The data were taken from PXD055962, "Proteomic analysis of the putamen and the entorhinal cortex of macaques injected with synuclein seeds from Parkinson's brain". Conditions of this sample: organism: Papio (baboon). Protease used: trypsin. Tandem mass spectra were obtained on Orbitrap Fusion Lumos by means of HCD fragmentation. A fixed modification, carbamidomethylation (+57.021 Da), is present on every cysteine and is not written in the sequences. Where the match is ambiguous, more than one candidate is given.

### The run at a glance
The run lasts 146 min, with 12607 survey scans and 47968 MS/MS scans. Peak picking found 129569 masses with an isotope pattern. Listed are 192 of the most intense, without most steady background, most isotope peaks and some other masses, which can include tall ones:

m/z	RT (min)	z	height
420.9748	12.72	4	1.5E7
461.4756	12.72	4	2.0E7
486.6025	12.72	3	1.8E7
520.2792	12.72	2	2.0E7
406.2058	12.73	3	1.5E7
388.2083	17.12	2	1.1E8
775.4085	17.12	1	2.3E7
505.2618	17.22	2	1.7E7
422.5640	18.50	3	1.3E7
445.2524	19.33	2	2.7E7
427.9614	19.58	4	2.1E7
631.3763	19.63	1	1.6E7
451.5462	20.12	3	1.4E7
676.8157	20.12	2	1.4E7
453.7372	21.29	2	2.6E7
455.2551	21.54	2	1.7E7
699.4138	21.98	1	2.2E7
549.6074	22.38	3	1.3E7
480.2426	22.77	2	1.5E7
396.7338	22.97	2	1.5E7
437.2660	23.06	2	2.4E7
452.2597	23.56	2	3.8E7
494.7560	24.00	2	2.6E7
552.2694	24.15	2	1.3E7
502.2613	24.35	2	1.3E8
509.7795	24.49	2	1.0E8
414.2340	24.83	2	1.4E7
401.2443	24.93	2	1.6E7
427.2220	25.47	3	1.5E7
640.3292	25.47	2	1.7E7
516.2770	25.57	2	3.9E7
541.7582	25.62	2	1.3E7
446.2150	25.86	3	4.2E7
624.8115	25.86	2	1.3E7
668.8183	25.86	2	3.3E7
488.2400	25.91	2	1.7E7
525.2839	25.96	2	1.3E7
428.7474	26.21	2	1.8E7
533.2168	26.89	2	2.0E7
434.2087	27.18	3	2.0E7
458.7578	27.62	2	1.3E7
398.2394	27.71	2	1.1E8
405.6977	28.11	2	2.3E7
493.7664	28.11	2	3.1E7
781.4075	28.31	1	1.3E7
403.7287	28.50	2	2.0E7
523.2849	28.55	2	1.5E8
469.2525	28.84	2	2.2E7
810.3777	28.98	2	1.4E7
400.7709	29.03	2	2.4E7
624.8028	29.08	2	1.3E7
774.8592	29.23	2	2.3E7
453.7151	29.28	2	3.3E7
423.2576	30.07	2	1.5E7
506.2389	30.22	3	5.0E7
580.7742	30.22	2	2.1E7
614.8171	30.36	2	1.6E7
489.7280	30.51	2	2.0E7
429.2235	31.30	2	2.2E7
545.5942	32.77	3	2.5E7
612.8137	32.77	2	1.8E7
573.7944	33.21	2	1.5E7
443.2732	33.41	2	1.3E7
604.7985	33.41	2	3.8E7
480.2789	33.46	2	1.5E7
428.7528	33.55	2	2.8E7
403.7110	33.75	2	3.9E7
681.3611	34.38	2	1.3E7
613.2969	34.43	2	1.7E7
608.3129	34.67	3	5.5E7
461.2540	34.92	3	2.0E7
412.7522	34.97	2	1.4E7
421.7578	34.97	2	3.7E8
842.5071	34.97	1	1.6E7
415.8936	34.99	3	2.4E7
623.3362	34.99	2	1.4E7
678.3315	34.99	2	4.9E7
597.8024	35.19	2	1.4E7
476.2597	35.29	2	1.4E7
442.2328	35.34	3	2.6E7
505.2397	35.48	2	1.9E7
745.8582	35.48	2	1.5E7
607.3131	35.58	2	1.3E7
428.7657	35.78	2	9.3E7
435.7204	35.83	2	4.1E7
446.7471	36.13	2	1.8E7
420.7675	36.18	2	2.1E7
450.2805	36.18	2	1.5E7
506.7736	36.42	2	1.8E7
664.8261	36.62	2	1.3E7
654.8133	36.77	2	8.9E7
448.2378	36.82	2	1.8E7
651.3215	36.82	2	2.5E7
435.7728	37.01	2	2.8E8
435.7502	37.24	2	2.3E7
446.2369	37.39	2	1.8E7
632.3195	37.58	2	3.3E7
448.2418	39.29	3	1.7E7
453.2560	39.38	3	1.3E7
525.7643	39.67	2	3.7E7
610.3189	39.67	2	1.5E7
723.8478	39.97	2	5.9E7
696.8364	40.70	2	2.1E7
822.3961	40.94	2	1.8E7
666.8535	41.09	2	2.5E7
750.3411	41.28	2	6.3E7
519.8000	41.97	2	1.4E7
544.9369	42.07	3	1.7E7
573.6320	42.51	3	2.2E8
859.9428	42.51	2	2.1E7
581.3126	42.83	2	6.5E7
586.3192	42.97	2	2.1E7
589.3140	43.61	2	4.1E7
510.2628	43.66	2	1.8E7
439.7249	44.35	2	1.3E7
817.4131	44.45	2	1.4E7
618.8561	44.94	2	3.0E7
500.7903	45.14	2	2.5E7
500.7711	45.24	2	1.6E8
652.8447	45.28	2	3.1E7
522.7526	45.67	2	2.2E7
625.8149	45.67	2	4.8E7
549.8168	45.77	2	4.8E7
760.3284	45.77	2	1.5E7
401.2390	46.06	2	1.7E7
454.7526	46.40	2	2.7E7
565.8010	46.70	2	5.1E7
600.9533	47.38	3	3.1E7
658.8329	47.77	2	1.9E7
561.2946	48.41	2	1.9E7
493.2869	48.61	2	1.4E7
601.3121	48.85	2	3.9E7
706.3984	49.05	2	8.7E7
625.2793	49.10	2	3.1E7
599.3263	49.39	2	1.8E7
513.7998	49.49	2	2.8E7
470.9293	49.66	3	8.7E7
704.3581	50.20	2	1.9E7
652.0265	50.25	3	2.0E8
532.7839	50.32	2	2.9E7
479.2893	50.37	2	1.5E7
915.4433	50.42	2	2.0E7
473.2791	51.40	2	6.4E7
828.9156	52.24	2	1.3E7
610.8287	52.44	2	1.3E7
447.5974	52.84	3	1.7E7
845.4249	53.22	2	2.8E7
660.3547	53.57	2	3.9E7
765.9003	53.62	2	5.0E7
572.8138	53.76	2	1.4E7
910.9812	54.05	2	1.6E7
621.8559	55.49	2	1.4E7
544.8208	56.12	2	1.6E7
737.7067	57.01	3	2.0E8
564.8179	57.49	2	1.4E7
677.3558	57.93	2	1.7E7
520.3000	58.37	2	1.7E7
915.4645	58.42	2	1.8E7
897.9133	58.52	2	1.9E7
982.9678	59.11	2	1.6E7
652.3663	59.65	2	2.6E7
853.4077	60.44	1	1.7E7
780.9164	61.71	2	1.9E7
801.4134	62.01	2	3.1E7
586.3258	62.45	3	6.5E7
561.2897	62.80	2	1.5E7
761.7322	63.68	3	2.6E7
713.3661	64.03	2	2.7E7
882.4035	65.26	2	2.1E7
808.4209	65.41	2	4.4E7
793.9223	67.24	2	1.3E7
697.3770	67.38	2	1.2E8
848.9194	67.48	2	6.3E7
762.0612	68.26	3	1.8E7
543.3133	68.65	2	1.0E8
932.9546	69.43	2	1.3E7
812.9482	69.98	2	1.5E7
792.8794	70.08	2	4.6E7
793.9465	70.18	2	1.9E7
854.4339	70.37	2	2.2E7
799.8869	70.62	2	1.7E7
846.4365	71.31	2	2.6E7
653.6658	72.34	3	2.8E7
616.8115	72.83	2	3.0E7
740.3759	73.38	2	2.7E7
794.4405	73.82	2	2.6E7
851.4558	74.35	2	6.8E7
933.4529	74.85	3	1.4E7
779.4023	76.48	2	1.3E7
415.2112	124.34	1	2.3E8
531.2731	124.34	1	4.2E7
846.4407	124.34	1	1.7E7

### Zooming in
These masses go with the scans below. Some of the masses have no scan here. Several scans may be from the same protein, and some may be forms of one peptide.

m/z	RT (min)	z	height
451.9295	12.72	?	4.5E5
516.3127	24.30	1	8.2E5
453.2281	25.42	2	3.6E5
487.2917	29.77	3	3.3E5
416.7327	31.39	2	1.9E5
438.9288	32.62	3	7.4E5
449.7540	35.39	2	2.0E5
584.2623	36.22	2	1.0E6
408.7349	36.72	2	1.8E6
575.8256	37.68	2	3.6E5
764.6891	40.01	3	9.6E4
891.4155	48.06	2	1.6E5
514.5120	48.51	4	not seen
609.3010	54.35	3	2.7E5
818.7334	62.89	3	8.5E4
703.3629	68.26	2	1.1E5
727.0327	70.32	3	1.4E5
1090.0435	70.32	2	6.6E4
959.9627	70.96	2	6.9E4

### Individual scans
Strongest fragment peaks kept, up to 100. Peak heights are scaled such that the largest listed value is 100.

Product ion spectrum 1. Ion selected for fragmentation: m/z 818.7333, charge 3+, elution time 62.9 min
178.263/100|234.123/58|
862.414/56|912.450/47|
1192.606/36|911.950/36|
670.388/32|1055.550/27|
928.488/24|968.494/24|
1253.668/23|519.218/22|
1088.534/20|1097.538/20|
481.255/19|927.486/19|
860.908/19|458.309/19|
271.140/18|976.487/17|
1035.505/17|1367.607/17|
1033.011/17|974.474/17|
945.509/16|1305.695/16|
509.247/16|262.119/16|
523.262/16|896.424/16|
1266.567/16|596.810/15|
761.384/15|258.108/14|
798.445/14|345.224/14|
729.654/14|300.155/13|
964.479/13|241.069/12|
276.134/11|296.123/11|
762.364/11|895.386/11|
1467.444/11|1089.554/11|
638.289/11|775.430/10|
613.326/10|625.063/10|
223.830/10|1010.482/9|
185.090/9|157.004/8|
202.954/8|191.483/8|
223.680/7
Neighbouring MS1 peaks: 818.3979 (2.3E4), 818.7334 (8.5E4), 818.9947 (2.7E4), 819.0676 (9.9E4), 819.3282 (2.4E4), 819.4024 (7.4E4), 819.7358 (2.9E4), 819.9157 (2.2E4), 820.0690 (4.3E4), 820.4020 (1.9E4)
Peak annotations:
y3 +LGR	345.224
y4 +L	458.309
y6 +PD	670.388
y7 +Q	798.445
y8 +E	927.486
y9 +Q	1055.550
y10 +H	1192.606
y10 2+	596.810
y11 +L	1305.695
y13 2+ +SE	761.384
y15 2+ +SD	862.414
y16 2+ +V	911.950
y17 2+ +L	968.494
y18 2+ +E	1033.011
b2 +NF	262.119
b4 +QE	519.218
y19-NH3 2+	1088.534
a2	234.123
internal-QE	258.108
internal-FQ	276.134
y16 2+ isotope	912.450
Proposed peptide: NFQELVSDSELHQEQPDLLGR [75%]; alternatively something else [25%]

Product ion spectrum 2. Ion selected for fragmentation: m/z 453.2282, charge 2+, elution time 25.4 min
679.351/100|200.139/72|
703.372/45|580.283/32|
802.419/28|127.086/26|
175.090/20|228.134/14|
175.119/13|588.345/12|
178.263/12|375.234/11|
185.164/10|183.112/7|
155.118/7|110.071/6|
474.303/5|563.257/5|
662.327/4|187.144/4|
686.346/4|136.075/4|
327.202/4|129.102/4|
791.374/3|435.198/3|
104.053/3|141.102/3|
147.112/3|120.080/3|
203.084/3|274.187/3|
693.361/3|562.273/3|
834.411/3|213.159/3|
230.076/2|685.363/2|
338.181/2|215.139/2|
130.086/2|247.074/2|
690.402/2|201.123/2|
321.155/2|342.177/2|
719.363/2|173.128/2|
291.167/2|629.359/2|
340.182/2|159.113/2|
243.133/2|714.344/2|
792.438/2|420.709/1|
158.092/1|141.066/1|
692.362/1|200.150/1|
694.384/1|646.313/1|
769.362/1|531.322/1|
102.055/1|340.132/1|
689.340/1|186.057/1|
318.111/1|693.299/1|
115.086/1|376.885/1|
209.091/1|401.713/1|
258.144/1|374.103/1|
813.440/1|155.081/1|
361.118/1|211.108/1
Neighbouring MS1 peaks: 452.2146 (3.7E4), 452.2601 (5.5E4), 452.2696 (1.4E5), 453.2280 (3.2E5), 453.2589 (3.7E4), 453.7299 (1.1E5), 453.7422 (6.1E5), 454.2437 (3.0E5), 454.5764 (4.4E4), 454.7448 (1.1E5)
Peak annotations:
y1 +R	175.119
y2 +V	274.187
y3 +T	375.234
y4 +V	474.303
y5 +N	588.345
y6 +D	703.372
y7 +M	834.411
b2 +AM	203.084
b3 +D	318.111
y1-NH3	158.092
y6-H2O	685.363
y6-NH3	686.346
a2	175.090
internal-MDN	361.118
immonium M	104.053
Proposed peptide: AMDNVTVR [99%]
Source protein: Neurotrimin (NTM, A0A096N7J9, Papio anubis)
Probable co-eluting peptide: NIVQNYR, 2+, precursor 453.74. Ions: b2 228.134, b3 327.202, y2 338.181, y4 580.283, y5 679.351, y6 792.438

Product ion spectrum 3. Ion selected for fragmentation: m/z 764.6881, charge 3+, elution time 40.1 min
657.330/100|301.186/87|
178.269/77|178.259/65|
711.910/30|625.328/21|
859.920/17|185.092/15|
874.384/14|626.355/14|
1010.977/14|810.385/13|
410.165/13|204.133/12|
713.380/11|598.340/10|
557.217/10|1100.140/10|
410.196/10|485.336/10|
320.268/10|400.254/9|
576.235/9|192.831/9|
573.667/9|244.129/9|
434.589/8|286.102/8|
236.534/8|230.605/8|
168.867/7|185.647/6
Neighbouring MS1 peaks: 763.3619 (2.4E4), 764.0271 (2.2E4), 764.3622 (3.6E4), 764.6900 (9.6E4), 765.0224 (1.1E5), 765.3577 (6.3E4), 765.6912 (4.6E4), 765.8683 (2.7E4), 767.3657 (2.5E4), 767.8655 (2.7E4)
Peak annotations:
y2 +GK	204.133
y3 +P	301.186
y4 +V	400.254
y6 +PE	626.355
y7 +S	713.380
y19 2+	1010.977
b2 +(ac)-AA	185.092
b6-H2O	557.217
a3	244.129
Proposed peptide: (ac)-AASSSEVSEM(ox)KGVEESPEVPGK [90%]
Source protein: Proline rich transmembrane protein 2 (PRRT2, A0A096NMJ3, Papio anubis)

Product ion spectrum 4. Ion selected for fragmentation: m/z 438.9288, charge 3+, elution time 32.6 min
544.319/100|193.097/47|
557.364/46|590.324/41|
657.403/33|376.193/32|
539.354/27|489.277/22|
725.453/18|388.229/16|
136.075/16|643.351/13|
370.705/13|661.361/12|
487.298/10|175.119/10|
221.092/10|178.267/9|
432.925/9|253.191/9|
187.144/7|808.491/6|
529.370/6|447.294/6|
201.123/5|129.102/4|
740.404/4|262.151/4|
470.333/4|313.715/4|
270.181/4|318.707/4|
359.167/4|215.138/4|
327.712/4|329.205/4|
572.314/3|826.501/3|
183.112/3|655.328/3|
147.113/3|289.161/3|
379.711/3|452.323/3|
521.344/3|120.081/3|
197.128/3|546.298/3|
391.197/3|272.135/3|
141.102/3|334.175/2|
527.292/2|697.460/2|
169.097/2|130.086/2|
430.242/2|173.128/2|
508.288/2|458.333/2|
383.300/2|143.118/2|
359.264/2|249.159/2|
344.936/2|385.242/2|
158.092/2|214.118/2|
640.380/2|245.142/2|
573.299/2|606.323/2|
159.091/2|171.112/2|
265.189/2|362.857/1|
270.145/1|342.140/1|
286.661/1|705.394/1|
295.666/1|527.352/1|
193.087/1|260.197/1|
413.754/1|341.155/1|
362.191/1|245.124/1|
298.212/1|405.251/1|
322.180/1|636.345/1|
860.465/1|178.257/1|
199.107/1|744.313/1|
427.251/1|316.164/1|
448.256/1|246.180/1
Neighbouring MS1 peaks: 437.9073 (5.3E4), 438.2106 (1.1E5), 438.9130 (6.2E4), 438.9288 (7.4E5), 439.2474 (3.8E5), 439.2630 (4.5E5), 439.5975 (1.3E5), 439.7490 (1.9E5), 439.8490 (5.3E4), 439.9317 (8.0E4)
Peak annotations:
y1 +R	175.119
y2 +N	289.161
y3 +V	388.229
y4 +T	489.277
y4 2+	245.142
b6	697.460
b7 +E	826.501
b7 2+	413.754
y1-NH3	158.092
y2-NH3	272.135
b7-H2O	808.491
precursor-H2O 3+	432.925
Proposed peptide: KLDIKVETVNR [75%]; alternatively something else [25%]
Source protein: Kin of IRRE-like protein 1 (KIRREL1, A0A2I3LXQ1, Papio anubis), if the peptide is right
Probable co-eluting peptide: GYIGVVNR, 2+, precursor 439.25. Ions: b2 221.092, b3 334.175, b4 391.197, y4 487.298, y5 544.319, y6 657.403

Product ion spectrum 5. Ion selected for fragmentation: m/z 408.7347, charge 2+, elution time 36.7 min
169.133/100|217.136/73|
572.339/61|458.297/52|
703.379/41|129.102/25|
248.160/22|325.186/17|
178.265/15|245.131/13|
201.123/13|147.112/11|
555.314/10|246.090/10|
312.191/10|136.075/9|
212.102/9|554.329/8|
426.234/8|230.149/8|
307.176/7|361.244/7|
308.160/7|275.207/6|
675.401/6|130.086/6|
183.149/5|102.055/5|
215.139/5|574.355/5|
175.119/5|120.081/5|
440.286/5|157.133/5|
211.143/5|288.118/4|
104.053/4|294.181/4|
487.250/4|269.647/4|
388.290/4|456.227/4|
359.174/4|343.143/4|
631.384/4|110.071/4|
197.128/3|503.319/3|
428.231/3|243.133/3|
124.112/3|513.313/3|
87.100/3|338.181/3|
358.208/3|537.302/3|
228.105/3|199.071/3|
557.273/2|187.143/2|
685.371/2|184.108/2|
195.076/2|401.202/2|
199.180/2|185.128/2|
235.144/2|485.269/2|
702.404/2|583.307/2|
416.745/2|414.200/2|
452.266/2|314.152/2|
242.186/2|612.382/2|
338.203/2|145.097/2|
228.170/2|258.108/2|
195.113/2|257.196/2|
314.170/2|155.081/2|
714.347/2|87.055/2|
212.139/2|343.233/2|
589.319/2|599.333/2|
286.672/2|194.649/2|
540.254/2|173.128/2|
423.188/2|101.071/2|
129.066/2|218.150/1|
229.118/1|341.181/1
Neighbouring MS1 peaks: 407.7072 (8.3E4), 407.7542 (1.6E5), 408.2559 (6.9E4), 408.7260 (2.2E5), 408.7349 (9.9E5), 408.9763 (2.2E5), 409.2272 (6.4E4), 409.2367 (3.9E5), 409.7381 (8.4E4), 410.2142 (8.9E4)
Peak annotations:
y1 +K	147.112
y2 +T	248.160
y3 +L	361.244
y4 +P	458.297
y5 +N	572.339
y5 2+	286.672
y6 +M	703.379
b2 +LM	245.131
b3 +N	359.174
b4 +P	456.227
y1-H2O	129.102
y1-NH3	130.086
y2-H2O	230.149
y3-H2O	343.233
y4-H2O	440.286
y5-H2O	554.329
y5-NH3	555.314
y6-H2O	685.371
a2	217.136
a4	428.231
internal-PL-CO	183.149
internal-NP-CO	184.108
internal-LT-CO	187.143
internal-LT-H2O	197.128
internal-PL	211.143
internal-NP	212.102
internal-LT	215.139
internal-MN	246.090
internal-PLT-H2O	294.181
internal-PLT	312.191
internal-NPL	325.186
internal-MNP	343.143
internal-NPLT	426.234
immonium N	87.055
immonium M	104.053
Proposed peptide: LMNPLTK [99%]
Source protein: Vesicular glutamate transporter 1 (SLC17A7, A0A0A0MUK5, Papio anubis)

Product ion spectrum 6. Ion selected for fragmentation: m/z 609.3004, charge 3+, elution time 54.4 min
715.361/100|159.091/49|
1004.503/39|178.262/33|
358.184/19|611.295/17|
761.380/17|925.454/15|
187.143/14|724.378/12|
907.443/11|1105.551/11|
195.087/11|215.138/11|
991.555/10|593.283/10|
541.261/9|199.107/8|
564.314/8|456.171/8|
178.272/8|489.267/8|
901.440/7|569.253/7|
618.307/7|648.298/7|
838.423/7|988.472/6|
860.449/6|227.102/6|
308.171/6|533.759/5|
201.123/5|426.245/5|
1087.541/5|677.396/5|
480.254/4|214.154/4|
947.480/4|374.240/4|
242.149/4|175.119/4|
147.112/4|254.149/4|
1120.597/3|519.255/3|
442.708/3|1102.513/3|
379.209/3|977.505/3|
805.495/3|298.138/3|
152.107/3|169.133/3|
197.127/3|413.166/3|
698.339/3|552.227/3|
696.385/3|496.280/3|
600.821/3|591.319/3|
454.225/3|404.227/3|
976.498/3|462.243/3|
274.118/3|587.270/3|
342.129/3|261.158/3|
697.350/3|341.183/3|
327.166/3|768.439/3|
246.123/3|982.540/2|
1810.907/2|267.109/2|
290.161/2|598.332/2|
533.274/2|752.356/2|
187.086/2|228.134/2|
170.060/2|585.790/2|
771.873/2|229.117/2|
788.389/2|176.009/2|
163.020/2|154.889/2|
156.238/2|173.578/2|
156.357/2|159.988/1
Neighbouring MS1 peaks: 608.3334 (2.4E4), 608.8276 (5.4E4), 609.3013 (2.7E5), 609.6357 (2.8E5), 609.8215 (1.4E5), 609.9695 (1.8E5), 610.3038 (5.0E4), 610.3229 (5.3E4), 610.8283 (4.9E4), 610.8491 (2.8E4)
Peak annotations:
y1 +K	147.112
y3 +NI	374.240
y4 +D	489.267
y5 +E	618.307
y6 +P	715.361
y6 2+	358.184
y7 +W	901.440
y8 +S	988.472
y9 +N	1102.513
b2 +GH	195.087
b3 +L	308.171
b4 +A	379.209
b5 +T	480.254
b6 +M	611.295
b7 +L	724.378
b8 +N	838.423
b9 +S	925.454
y6-H2O	697.350
y6-NH3	698.339
y7-NH3 2+	442.708
b3-H2O	290.161
b5-H2O	462.243
b6-H2O	593.283
b9-H2O	907.443
b9-H2O 2+	454.225
a7	696.385
internal-PE-CO	199.107
internal-PE	227.102
internal-LN	228.134
internal-SW-CO	246.123
internal-SW	274.118
internal-PED	342.129
internal-PEDN	456.171
internal-PEDNI	569.253
immonium W	159.091
Proposed peptide: GHLATMLNSWPEDNIK [99%]
Source protein: Malic enzyme (ME3, A0A096MYA2, Papio anubis)
Probable co-eluting peptide: LTGSVLEDAWK, 2+, precursor 609.82. Ions: b2 215.138, y3 404.227, y4 519.255, y5 648.298, y6 761.380, y7 860.449, y8 947.480, y9 1004.503, y10 1105.551

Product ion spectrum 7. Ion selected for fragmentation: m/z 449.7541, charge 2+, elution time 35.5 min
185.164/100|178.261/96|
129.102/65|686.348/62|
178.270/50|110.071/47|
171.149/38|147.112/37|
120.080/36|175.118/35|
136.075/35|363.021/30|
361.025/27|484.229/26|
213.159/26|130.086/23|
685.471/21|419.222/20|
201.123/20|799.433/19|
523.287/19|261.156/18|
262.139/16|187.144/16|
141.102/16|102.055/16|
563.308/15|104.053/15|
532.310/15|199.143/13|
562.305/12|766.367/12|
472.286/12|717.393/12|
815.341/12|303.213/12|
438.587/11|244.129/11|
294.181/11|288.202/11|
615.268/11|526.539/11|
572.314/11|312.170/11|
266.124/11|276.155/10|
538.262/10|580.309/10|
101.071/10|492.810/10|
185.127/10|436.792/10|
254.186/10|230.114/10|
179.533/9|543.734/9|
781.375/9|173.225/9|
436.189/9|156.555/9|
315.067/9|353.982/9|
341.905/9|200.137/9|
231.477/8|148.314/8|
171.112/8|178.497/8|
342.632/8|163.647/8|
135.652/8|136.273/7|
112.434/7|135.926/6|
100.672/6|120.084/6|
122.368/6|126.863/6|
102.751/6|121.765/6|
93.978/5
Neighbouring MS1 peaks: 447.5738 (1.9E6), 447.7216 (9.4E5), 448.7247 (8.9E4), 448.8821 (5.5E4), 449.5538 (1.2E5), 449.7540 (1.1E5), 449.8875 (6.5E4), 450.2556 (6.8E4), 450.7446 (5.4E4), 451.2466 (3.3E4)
Peak annotations:
y1 +K	147.112
y2 +F	294.181
y4 +TQ	523.287
y5 +Y	686.348
y6 +I	799.433
b2 +VI	213.159
y1-H2O	129.102
y1-NH3	130.086
a2	185.164
immonium Q	101.071
immonium F	120.080
immonium Y	136.075
Proposed peptide: VIYTQFK [95%]
Source protein: Cystathionine beta-synthase (CBS, A0A096NIQ5, Papio anubis)
Probable co-eluting peptide: HQAFMAELASNK, 3+, precursor 449.55. Ions: y2 261.156, b2 266.124, y4 419.222, b4 484.229, y5 532.310, b5 615.268

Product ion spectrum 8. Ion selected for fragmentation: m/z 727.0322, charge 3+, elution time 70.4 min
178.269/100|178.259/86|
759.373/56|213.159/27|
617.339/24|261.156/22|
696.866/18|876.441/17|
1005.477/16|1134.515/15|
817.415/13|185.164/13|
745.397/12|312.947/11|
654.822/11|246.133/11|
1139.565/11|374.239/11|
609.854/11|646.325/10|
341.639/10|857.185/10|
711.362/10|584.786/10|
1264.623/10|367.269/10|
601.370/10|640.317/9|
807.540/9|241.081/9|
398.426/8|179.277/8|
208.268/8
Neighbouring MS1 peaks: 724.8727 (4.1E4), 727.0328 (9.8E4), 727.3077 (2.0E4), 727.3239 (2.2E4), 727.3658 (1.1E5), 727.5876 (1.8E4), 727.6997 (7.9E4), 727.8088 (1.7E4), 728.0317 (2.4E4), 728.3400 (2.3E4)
Peak annotations:
y2 +NK	261.156
y3 +I	374.239
y5 +GW	617.339
y6 +Q	745.397
y7 +M	876.441
y8 +E	1005.477
y9 +E	1134.515
b2 +VL	213.159
b5 +LFQ	601.370
a2	185.164
Proposed peptide: VLLFQTQSQEEMQGWINK [99%]
Source protein: Pleckstrin and Sec7 domain containing 3 (PSD3, A0A2I3LRR2, Papio anubis)

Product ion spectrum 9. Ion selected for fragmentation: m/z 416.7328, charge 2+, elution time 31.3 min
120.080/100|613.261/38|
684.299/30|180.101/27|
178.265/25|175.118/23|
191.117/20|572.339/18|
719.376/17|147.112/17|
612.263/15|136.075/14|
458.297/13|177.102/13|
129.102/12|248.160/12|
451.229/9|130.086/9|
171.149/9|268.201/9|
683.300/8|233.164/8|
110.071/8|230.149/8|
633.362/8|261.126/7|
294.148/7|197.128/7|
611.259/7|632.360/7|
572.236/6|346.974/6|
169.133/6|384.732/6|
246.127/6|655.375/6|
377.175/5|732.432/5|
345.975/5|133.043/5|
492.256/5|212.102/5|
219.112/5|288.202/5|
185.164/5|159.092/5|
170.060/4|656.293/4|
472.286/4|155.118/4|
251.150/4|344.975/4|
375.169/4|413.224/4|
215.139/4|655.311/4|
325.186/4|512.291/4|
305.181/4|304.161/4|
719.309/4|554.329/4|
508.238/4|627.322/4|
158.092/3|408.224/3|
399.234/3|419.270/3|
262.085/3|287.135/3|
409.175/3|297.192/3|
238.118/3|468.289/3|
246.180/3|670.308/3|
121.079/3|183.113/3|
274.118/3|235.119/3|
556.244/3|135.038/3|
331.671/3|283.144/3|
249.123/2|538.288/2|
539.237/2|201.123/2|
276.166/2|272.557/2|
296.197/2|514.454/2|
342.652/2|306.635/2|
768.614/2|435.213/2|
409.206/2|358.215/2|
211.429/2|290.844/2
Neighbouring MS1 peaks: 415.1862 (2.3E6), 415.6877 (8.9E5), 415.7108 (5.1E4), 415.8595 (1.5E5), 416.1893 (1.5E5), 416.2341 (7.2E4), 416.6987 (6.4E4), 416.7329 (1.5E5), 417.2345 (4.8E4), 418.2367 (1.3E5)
Against scan 5, the neutral mass is about 16.00 Da heavier. The peaks in common include that scan's y1, y2, y4 and y5. Moved by the same mass: that scan's b2 to 261.126, b3 to 375.169, y6 to 719.376.
Peak annotations:
y1 +K	147.112
y2 +T	248.160
y4 +PL	458.297
y5 +N	572.339
y6 +M(ox)	719.376
b2 +LM(ox)	261.126
b3 +N	375.169
y1-H2O	129.102
y1-NH3	130.086
y2-H2O	230.149
y5-H2O	554.329
y6-CH4SO	655.375
b2-CH4SO	197.128
precursor-CH4SO 2+	384.732
precursor-NH3 2+	408.224
Proposed peptide: LM(ox)NPLTK [90%]
Source protein: Vesicular glutamate transporter 1 (SLC17A7, A0A0A0MUK5, Papio anubis)

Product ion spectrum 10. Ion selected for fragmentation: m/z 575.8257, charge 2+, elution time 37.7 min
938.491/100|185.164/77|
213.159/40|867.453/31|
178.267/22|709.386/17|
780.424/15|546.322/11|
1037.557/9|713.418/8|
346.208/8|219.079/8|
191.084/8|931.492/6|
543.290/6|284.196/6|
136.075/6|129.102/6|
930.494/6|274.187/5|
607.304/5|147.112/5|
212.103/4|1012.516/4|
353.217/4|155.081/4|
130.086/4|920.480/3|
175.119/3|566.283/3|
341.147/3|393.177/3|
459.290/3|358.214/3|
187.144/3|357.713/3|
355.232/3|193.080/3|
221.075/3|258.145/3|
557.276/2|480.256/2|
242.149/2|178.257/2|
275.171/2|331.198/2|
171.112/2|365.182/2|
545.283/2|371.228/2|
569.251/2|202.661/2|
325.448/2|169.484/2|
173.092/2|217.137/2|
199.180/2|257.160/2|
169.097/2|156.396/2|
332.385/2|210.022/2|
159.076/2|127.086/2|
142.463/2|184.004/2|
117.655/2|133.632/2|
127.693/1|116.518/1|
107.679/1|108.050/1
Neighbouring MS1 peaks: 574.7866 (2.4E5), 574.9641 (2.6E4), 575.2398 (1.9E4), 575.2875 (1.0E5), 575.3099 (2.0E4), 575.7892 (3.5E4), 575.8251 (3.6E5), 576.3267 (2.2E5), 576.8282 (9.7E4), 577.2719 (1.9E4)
Peak annotations:
y1 +K	147.112
y2 +Q	275.171
y3 +A	346.208
y4 +I	459.290
y5 +S	546.322
y6 +Y	709.386
y7 +A	780.424
y8 +S	867.453
y9 +A	938.491
y10 +V	1037.557
b2 +LV	213.159
b3 +A	284.196
b4 +S	371.228
y1-H2O	129.102
y1-NH3	130.086
y2-H2O	257.160
y2-NH3	258.145
y9-H2O	920.480
b4-H2O	353.217
a2	185.164
internal-AS	159.076
internal-VA	171.112
internal-ASAY	393.177
immonium Y	136.075
Proposed peptide: LVASAYSIAQK [99%]
Source protein: 3'(2'),5'-bisphosphate nucleotidase 1 (BPNT1, A0A2I3M8V0, Papio anubis)

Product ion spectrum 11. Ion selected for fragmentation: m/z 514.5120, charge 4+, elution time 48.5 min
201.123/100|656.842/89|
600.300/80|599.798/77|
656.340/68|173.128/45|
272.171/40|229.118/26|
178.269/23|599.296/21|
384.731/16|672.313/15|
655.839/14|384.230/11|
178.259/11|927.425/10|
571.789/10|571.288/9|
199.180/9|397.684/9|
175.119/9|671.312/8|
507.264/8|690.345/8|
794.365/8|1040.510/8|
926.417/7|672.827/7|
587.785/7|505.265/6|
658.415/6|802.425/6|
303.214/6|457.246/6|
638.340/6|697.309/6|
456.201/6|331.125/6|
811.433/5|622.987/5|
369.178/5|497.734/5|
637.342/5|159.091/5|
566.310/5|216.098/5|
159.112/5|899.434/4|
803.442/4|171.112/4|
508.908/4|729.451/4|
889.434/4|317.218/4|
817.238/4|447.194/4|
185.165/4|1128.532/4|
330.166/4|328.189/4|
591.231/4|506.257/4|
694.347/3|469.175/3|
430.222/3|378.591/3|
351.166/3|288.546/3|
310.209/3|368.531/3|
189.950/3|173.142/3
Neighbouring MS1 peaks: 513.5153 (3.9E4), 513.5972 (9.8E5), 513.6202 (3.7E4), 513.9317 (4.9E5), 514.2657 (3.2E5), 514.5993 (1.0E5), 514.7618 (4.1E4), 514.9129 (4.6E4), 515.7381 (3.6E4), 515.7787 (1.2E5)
Peak annotations:
y1 +R	175.119
y2 +K	303.214
y8 2+	457.246
y10 2+ +TC	587.785
b2 +SL	201.123
b7-NH3	694.347
a2	173.128
Proposed peptide: SLNPALDGLTCGLTSHDKR [90%]
Source protein: WD repeat domain 47 (WDR47, A0A2I3NEE6, Papio anubis)

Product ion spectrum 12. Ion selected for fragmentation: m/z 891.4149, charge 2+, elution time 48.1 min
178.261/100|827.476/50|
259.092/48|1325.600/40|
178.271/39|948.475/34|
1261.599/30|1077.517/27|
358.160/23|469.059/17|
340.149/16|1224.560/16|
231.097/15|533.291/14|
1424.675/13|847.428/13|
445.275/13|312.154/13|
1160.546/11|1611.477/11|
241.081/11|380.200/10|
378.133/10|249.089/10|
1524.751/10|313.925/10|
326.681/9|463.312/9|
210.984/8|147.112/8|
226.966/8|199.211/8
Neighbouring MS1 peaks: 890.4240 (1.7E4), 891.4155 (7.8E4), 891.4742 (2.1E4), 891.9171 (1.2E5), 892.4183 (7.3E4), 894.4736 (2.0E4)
Peak annotations:
y1 +K	147.112
y5	533.291
y7 +WQ	847.428
y8 +T	948.475
y9 +E	1077.517
y10 +M(ox)	1224.560
y11 +T	1325.600
y12 +V	1424.675
b2 +EE	259.092
b3 +V	358.160
y11-CH4SO	1261.599
b2-H2O	241.081
b3-H2O	340.149
a2	231.097
internal-TM(ox)	249.089
internal-TM(ox)E	378.133
Proposed peptide: EEVVTM(ox)ETWQEGSLK [99%]
Source protein: Glutathione S-transferase (GSTP1, A0A2I3M2F5, Papio anubis)

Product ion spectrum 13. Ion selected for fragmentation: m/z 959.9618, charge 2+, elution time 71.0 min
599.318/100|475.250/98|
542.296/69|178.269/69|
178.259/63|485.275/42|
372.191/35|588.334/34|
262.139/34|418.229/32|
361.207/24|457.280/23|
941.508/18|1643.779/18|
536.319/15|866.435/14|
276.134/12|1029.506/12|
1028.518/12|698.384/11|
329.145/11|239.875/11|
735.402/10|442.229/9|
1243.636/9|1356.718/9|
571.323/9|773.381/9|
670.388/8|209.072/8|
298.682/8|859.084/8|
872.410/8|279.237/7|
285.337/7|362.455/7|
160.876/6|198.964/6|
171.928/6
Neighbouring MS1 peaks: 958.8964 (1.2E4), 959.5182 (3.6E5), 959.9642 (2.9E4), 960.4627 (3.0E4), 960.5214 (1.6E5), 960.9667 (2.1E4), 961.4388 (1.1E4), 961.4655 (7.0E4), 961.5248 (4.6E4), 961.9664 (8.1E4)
Peak annotations:
y4	536.319
y7 +QSN(deam)	866.435
y8 +Y	1029.506
y10 +TL	1243.636
y11 +L	1356.718
y14 +DGD	1643.779
b2 +FQ	276.134
b8-H2O	872.410
Proposed peptide: FQDGDLTLYQSN(deam)TFLR [85%]; alternatively something else [15%]
Source protein: Glutathione S-transferase (GSTP1, A0A2I3M2F5, Papio anubis)

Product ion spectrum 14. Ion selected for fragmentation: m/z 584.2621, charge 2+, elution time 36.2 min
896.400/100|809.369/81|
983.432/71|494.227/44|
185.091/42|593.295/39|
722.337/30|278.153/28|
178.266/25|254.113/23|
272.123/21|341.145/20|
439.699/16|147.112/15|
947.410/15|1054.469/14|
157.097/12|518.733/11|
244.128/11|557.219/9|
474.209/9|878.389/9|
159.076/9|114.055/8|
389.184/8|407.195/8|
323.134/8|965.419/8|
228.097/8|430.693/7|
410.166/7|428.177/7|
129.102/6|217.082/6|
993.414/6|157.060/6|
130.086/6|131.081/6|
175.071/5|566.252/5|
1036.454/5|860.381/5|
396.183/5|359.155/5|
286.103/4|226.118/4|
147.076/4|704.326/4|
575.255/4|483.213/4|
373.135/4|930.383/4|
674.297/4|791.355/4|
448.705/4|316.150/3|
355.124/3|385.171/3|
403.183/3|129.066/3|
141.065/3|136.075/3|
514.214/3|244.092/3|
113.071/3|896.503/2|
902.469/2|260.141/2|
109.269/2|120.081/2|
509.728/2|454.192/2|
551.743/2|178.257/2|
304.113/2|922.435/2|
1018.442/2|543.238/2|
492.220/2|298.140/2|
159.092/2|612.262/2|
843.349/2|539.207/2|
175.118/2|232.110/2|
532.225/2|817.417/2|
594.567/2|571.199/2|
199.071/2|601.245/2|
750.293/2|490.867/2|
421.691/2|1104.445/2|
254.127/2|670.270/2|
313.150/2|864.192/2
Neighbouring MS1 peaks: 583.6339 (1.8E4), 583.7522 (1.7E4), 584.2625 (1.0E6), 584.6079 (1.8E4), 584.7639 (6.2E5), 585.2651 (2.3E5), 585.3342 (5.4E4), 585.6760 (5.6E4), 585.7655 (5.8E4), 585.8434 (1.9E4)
Peak annotations:
y1 +K	147.112
y2 +M	278.153
y3 +E	407.195
y4 +S	494.227
y5 +V	593.295
y6 +E	722.337
y7 +S	809.369
y8 +S	896.400
y8 2+	448.705
y9 +S	983.432
y9 2+	492.220
y10 +A	1054.469
b1 +(ac)-A	114.055
b2 +A	185.091
b3 +S	272.123
b4 +S	359.155
b7 +SEV	674.297
y1-H2O	129.102
y1-NH3	130.086
y2-H2O	260.141
y3-H2O	389.184
y6-H2O	704.326
y7-H2O	791.355
y7-H2O 2+	396.183
y8-H2O	878.389
y8-H2O 2+	439.699
y9-H2O	965.419
y9-H2O 2+	483.213
y10-H2O	1036.454
y10-H2O 2+	518.733
b3-H2O	254.113
b4-H2O	341.145
b5-H2O	428.177
b6-H2O	557.219
a2	157.097
a3	244.128
precursor-H2O 2+	575.255
internal-AS-CO	131.081
internal-AS-H2O	141.065
internal-SS-CO	147.076
internal-SS-H2O	157.060
internal-AS	159.076
internal-SS	175.071
internal-SE-H2O	199.071
internal-SE	217.082
internal-SSE-H2O	286.103
internal-SEV-H2O	298.140
internal-SSE	304.113
internal-SEV	316.150
internal-SSEV	403.183
Proposed peptide: (ac)-AASSSEVSEMK [99%]
Source protein: Proline rich transmembrane protein 2 (PRRT2, A0A096NMJ3, Papio anubis)

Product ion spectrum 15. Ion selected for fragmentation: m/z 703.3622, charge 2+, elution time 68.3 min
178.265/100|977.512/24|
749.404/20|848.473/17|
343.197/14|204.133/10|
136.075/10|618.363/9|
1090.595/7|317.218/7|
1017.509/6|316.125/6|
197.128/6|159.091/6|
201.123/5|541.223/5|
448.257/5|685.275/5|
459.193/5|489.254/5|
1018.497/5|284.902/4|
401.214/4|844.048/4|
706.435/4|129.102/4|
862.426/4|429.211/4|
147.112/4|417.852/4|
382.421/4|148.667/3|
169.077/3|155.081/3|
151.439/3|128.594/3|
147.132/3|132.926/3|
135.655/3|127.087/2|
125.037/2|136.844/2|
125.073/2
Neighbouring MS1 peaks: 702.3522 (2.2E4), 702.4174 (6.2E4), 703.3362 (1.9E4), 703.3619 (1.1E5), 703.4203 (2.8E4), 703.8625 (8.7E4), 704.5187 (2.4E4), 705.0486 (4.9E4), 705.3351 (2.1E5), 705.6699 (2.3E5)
Peak annotations:
y1 +K	147.112
y2 +G	204.133
y3 +L	317.218
y4 +M	448.257
y6 +GL	618.363
y7 +M	749.404
y8 +V	848.473
y9 +E	977.512
y9 2+	489.254
y10 +L	1090.595
b4	316.125
b5 +L	429.211
y1-H2O	129.102
b6-NH3	541.223
a5	401.214
Proposed peptide: SGGNLEVMGLMLGK [99%]
Source protein: COP9 signalosome complex subunit 5 (COPS5, A0A096NCR0, Papio anubis)

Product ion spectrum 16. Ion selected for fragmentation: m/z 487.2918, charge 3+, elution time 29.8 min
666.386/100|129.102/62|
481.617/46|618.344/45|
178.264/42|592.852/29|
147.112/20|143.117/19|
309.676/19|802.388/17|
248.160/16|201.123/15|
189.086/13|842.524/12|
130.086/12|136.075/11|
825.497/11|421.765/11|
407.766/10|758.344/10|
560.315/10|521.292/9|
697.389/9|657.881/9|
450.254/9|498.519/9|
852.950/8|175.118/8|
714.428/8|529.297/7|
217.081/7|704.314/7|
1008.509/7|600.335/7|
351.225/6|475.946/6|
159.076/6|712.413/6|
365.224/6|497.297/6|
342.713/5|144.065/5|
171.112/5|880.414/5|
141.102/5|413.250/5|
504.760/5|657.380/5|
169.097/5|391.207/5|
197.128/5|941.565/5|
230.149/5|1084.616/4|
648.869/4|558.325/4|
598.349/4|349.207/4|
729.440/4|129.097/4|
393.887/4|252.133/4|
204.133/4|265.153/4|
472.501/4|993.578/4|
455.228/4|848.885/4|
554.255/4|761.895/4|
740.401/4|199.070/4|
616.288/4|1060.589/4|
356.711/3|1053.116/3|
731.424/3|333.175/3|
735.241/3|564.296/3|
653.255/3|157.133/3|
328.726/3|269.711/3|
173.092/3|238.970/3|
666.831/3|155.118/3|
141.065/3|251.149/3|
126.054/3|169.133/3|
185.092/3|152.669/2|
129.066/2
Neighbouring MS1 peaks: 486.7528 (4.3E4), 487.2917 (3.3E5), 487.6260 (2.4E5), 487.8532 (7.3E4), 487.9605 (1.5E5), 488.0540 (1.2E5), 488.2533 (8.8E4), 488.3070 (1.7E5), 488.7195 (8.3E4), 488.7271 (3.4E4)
Peak annotations:
y1 +K	147.112
y2 +T	248.160
y3 +T	349.207
y4 +T	450.254
y5 +A	521.292
y6 +P	618.344
y6 2+	309.676
y7 +L	731.424
y9 +PL	941.565
y11 2+ +SR	592.852
y12 2+ +F	666.386
b6	729.440
b6 2+	365.224
b7 +L	842.524
b7 2+	421.765
b12 2+	657.380
y1-H2O	129.102
y1-NH3	130.086
y2-H2O	230.149
y6-H2O	600.335
b4-H2O 2+	251.149
b5-H2O	598.349
b6-NH3	712.413
b6-NH3 2+	356.711
b7-NH3	825.497
b7-NH3 2+	413.250
b9-NH3	993.578
b9-NH3 2+	497.297
b12-NH3 2+	648.869
precursor-NH3 3+	481.617
internal-PA-CO	141.102
internal-PA	169.097
internal-AT	173.092
internal-FSR	391.207
Proposed peptide: KFSRPLLPATTTK [99%]
Source protein: Pleckstrin and Sec7 domain containing 3 (PSD3, A0A2I3LRR2, Papio anubis)

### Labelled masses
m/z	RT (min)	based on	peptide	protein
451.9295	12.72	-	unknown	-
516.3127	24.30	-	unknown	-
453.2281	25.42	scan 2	AMDNVTVR	NTM
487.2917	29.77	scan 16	KFSRPLLPATTTK	PSD3
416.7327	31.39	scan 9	LM(ox)NPLTK	SLC17A7
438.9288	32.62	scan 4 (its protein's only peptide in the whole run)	KLDIKVETVNR (uncertain)	KIRREL1, if the peptide is right (rests on one peptide)
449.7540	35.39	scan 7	VIYTQFK	CBS
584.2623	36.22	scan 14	(ac)-AASSSEVSEMK	PRRT2
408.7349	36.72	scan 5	LMNPLTK	SLC17A7
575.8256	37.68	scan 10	LVASAYSIAQK	BPNT1
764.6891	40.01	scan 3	(ac)-AASSSEVSEM(ox)KGVEESPEVPGK	PRRT2
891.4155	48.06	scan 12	EEVVTM(ox)ETWQEGSLK	GSTP1
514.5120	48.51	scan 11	SLNPALDGLTCGLTSHDKR	WDR47
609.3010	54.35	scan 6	GHLATMLNSWPEDNIK	ME3
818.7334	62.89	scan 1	NFQELVSDSELHQEQPDLLGR (uncertain)	-
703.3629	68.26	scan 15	SGGNLEVMGLMLGK	COPS5
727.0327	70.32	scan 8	VLLFQTQSQEEMQGWINK	PSD3
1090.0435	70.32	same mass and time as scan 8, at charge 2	VLLFQTQSQEEMQGWINK	PSD3
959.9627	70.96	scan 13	FQDGDLTLYQSN(deam)TFLR	GSTP1

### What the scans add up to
- Scans 3 and 14: 2 peptides of Proline rich transmembrane protein 2 (PRRT2, A0A096NMJ3, Papio anubis). These scans cover residues 2-23 of its 394 residues.
- Scans 8 and 16: 2 peptides of Pleckstrin and Sec7 domain containing 3 (PSD3, A0A2I3LRR2, Papio anubis). These scans cover residues 203-220 and 242-254 of its 376 residues.
- Scans 12 and 13: 2 peptides of Glutathione S-transferase (GSTP1, A0A2I3M2F5, Papio anubis). These scans cover residues 31-45 and 56-71 of its 210 residues.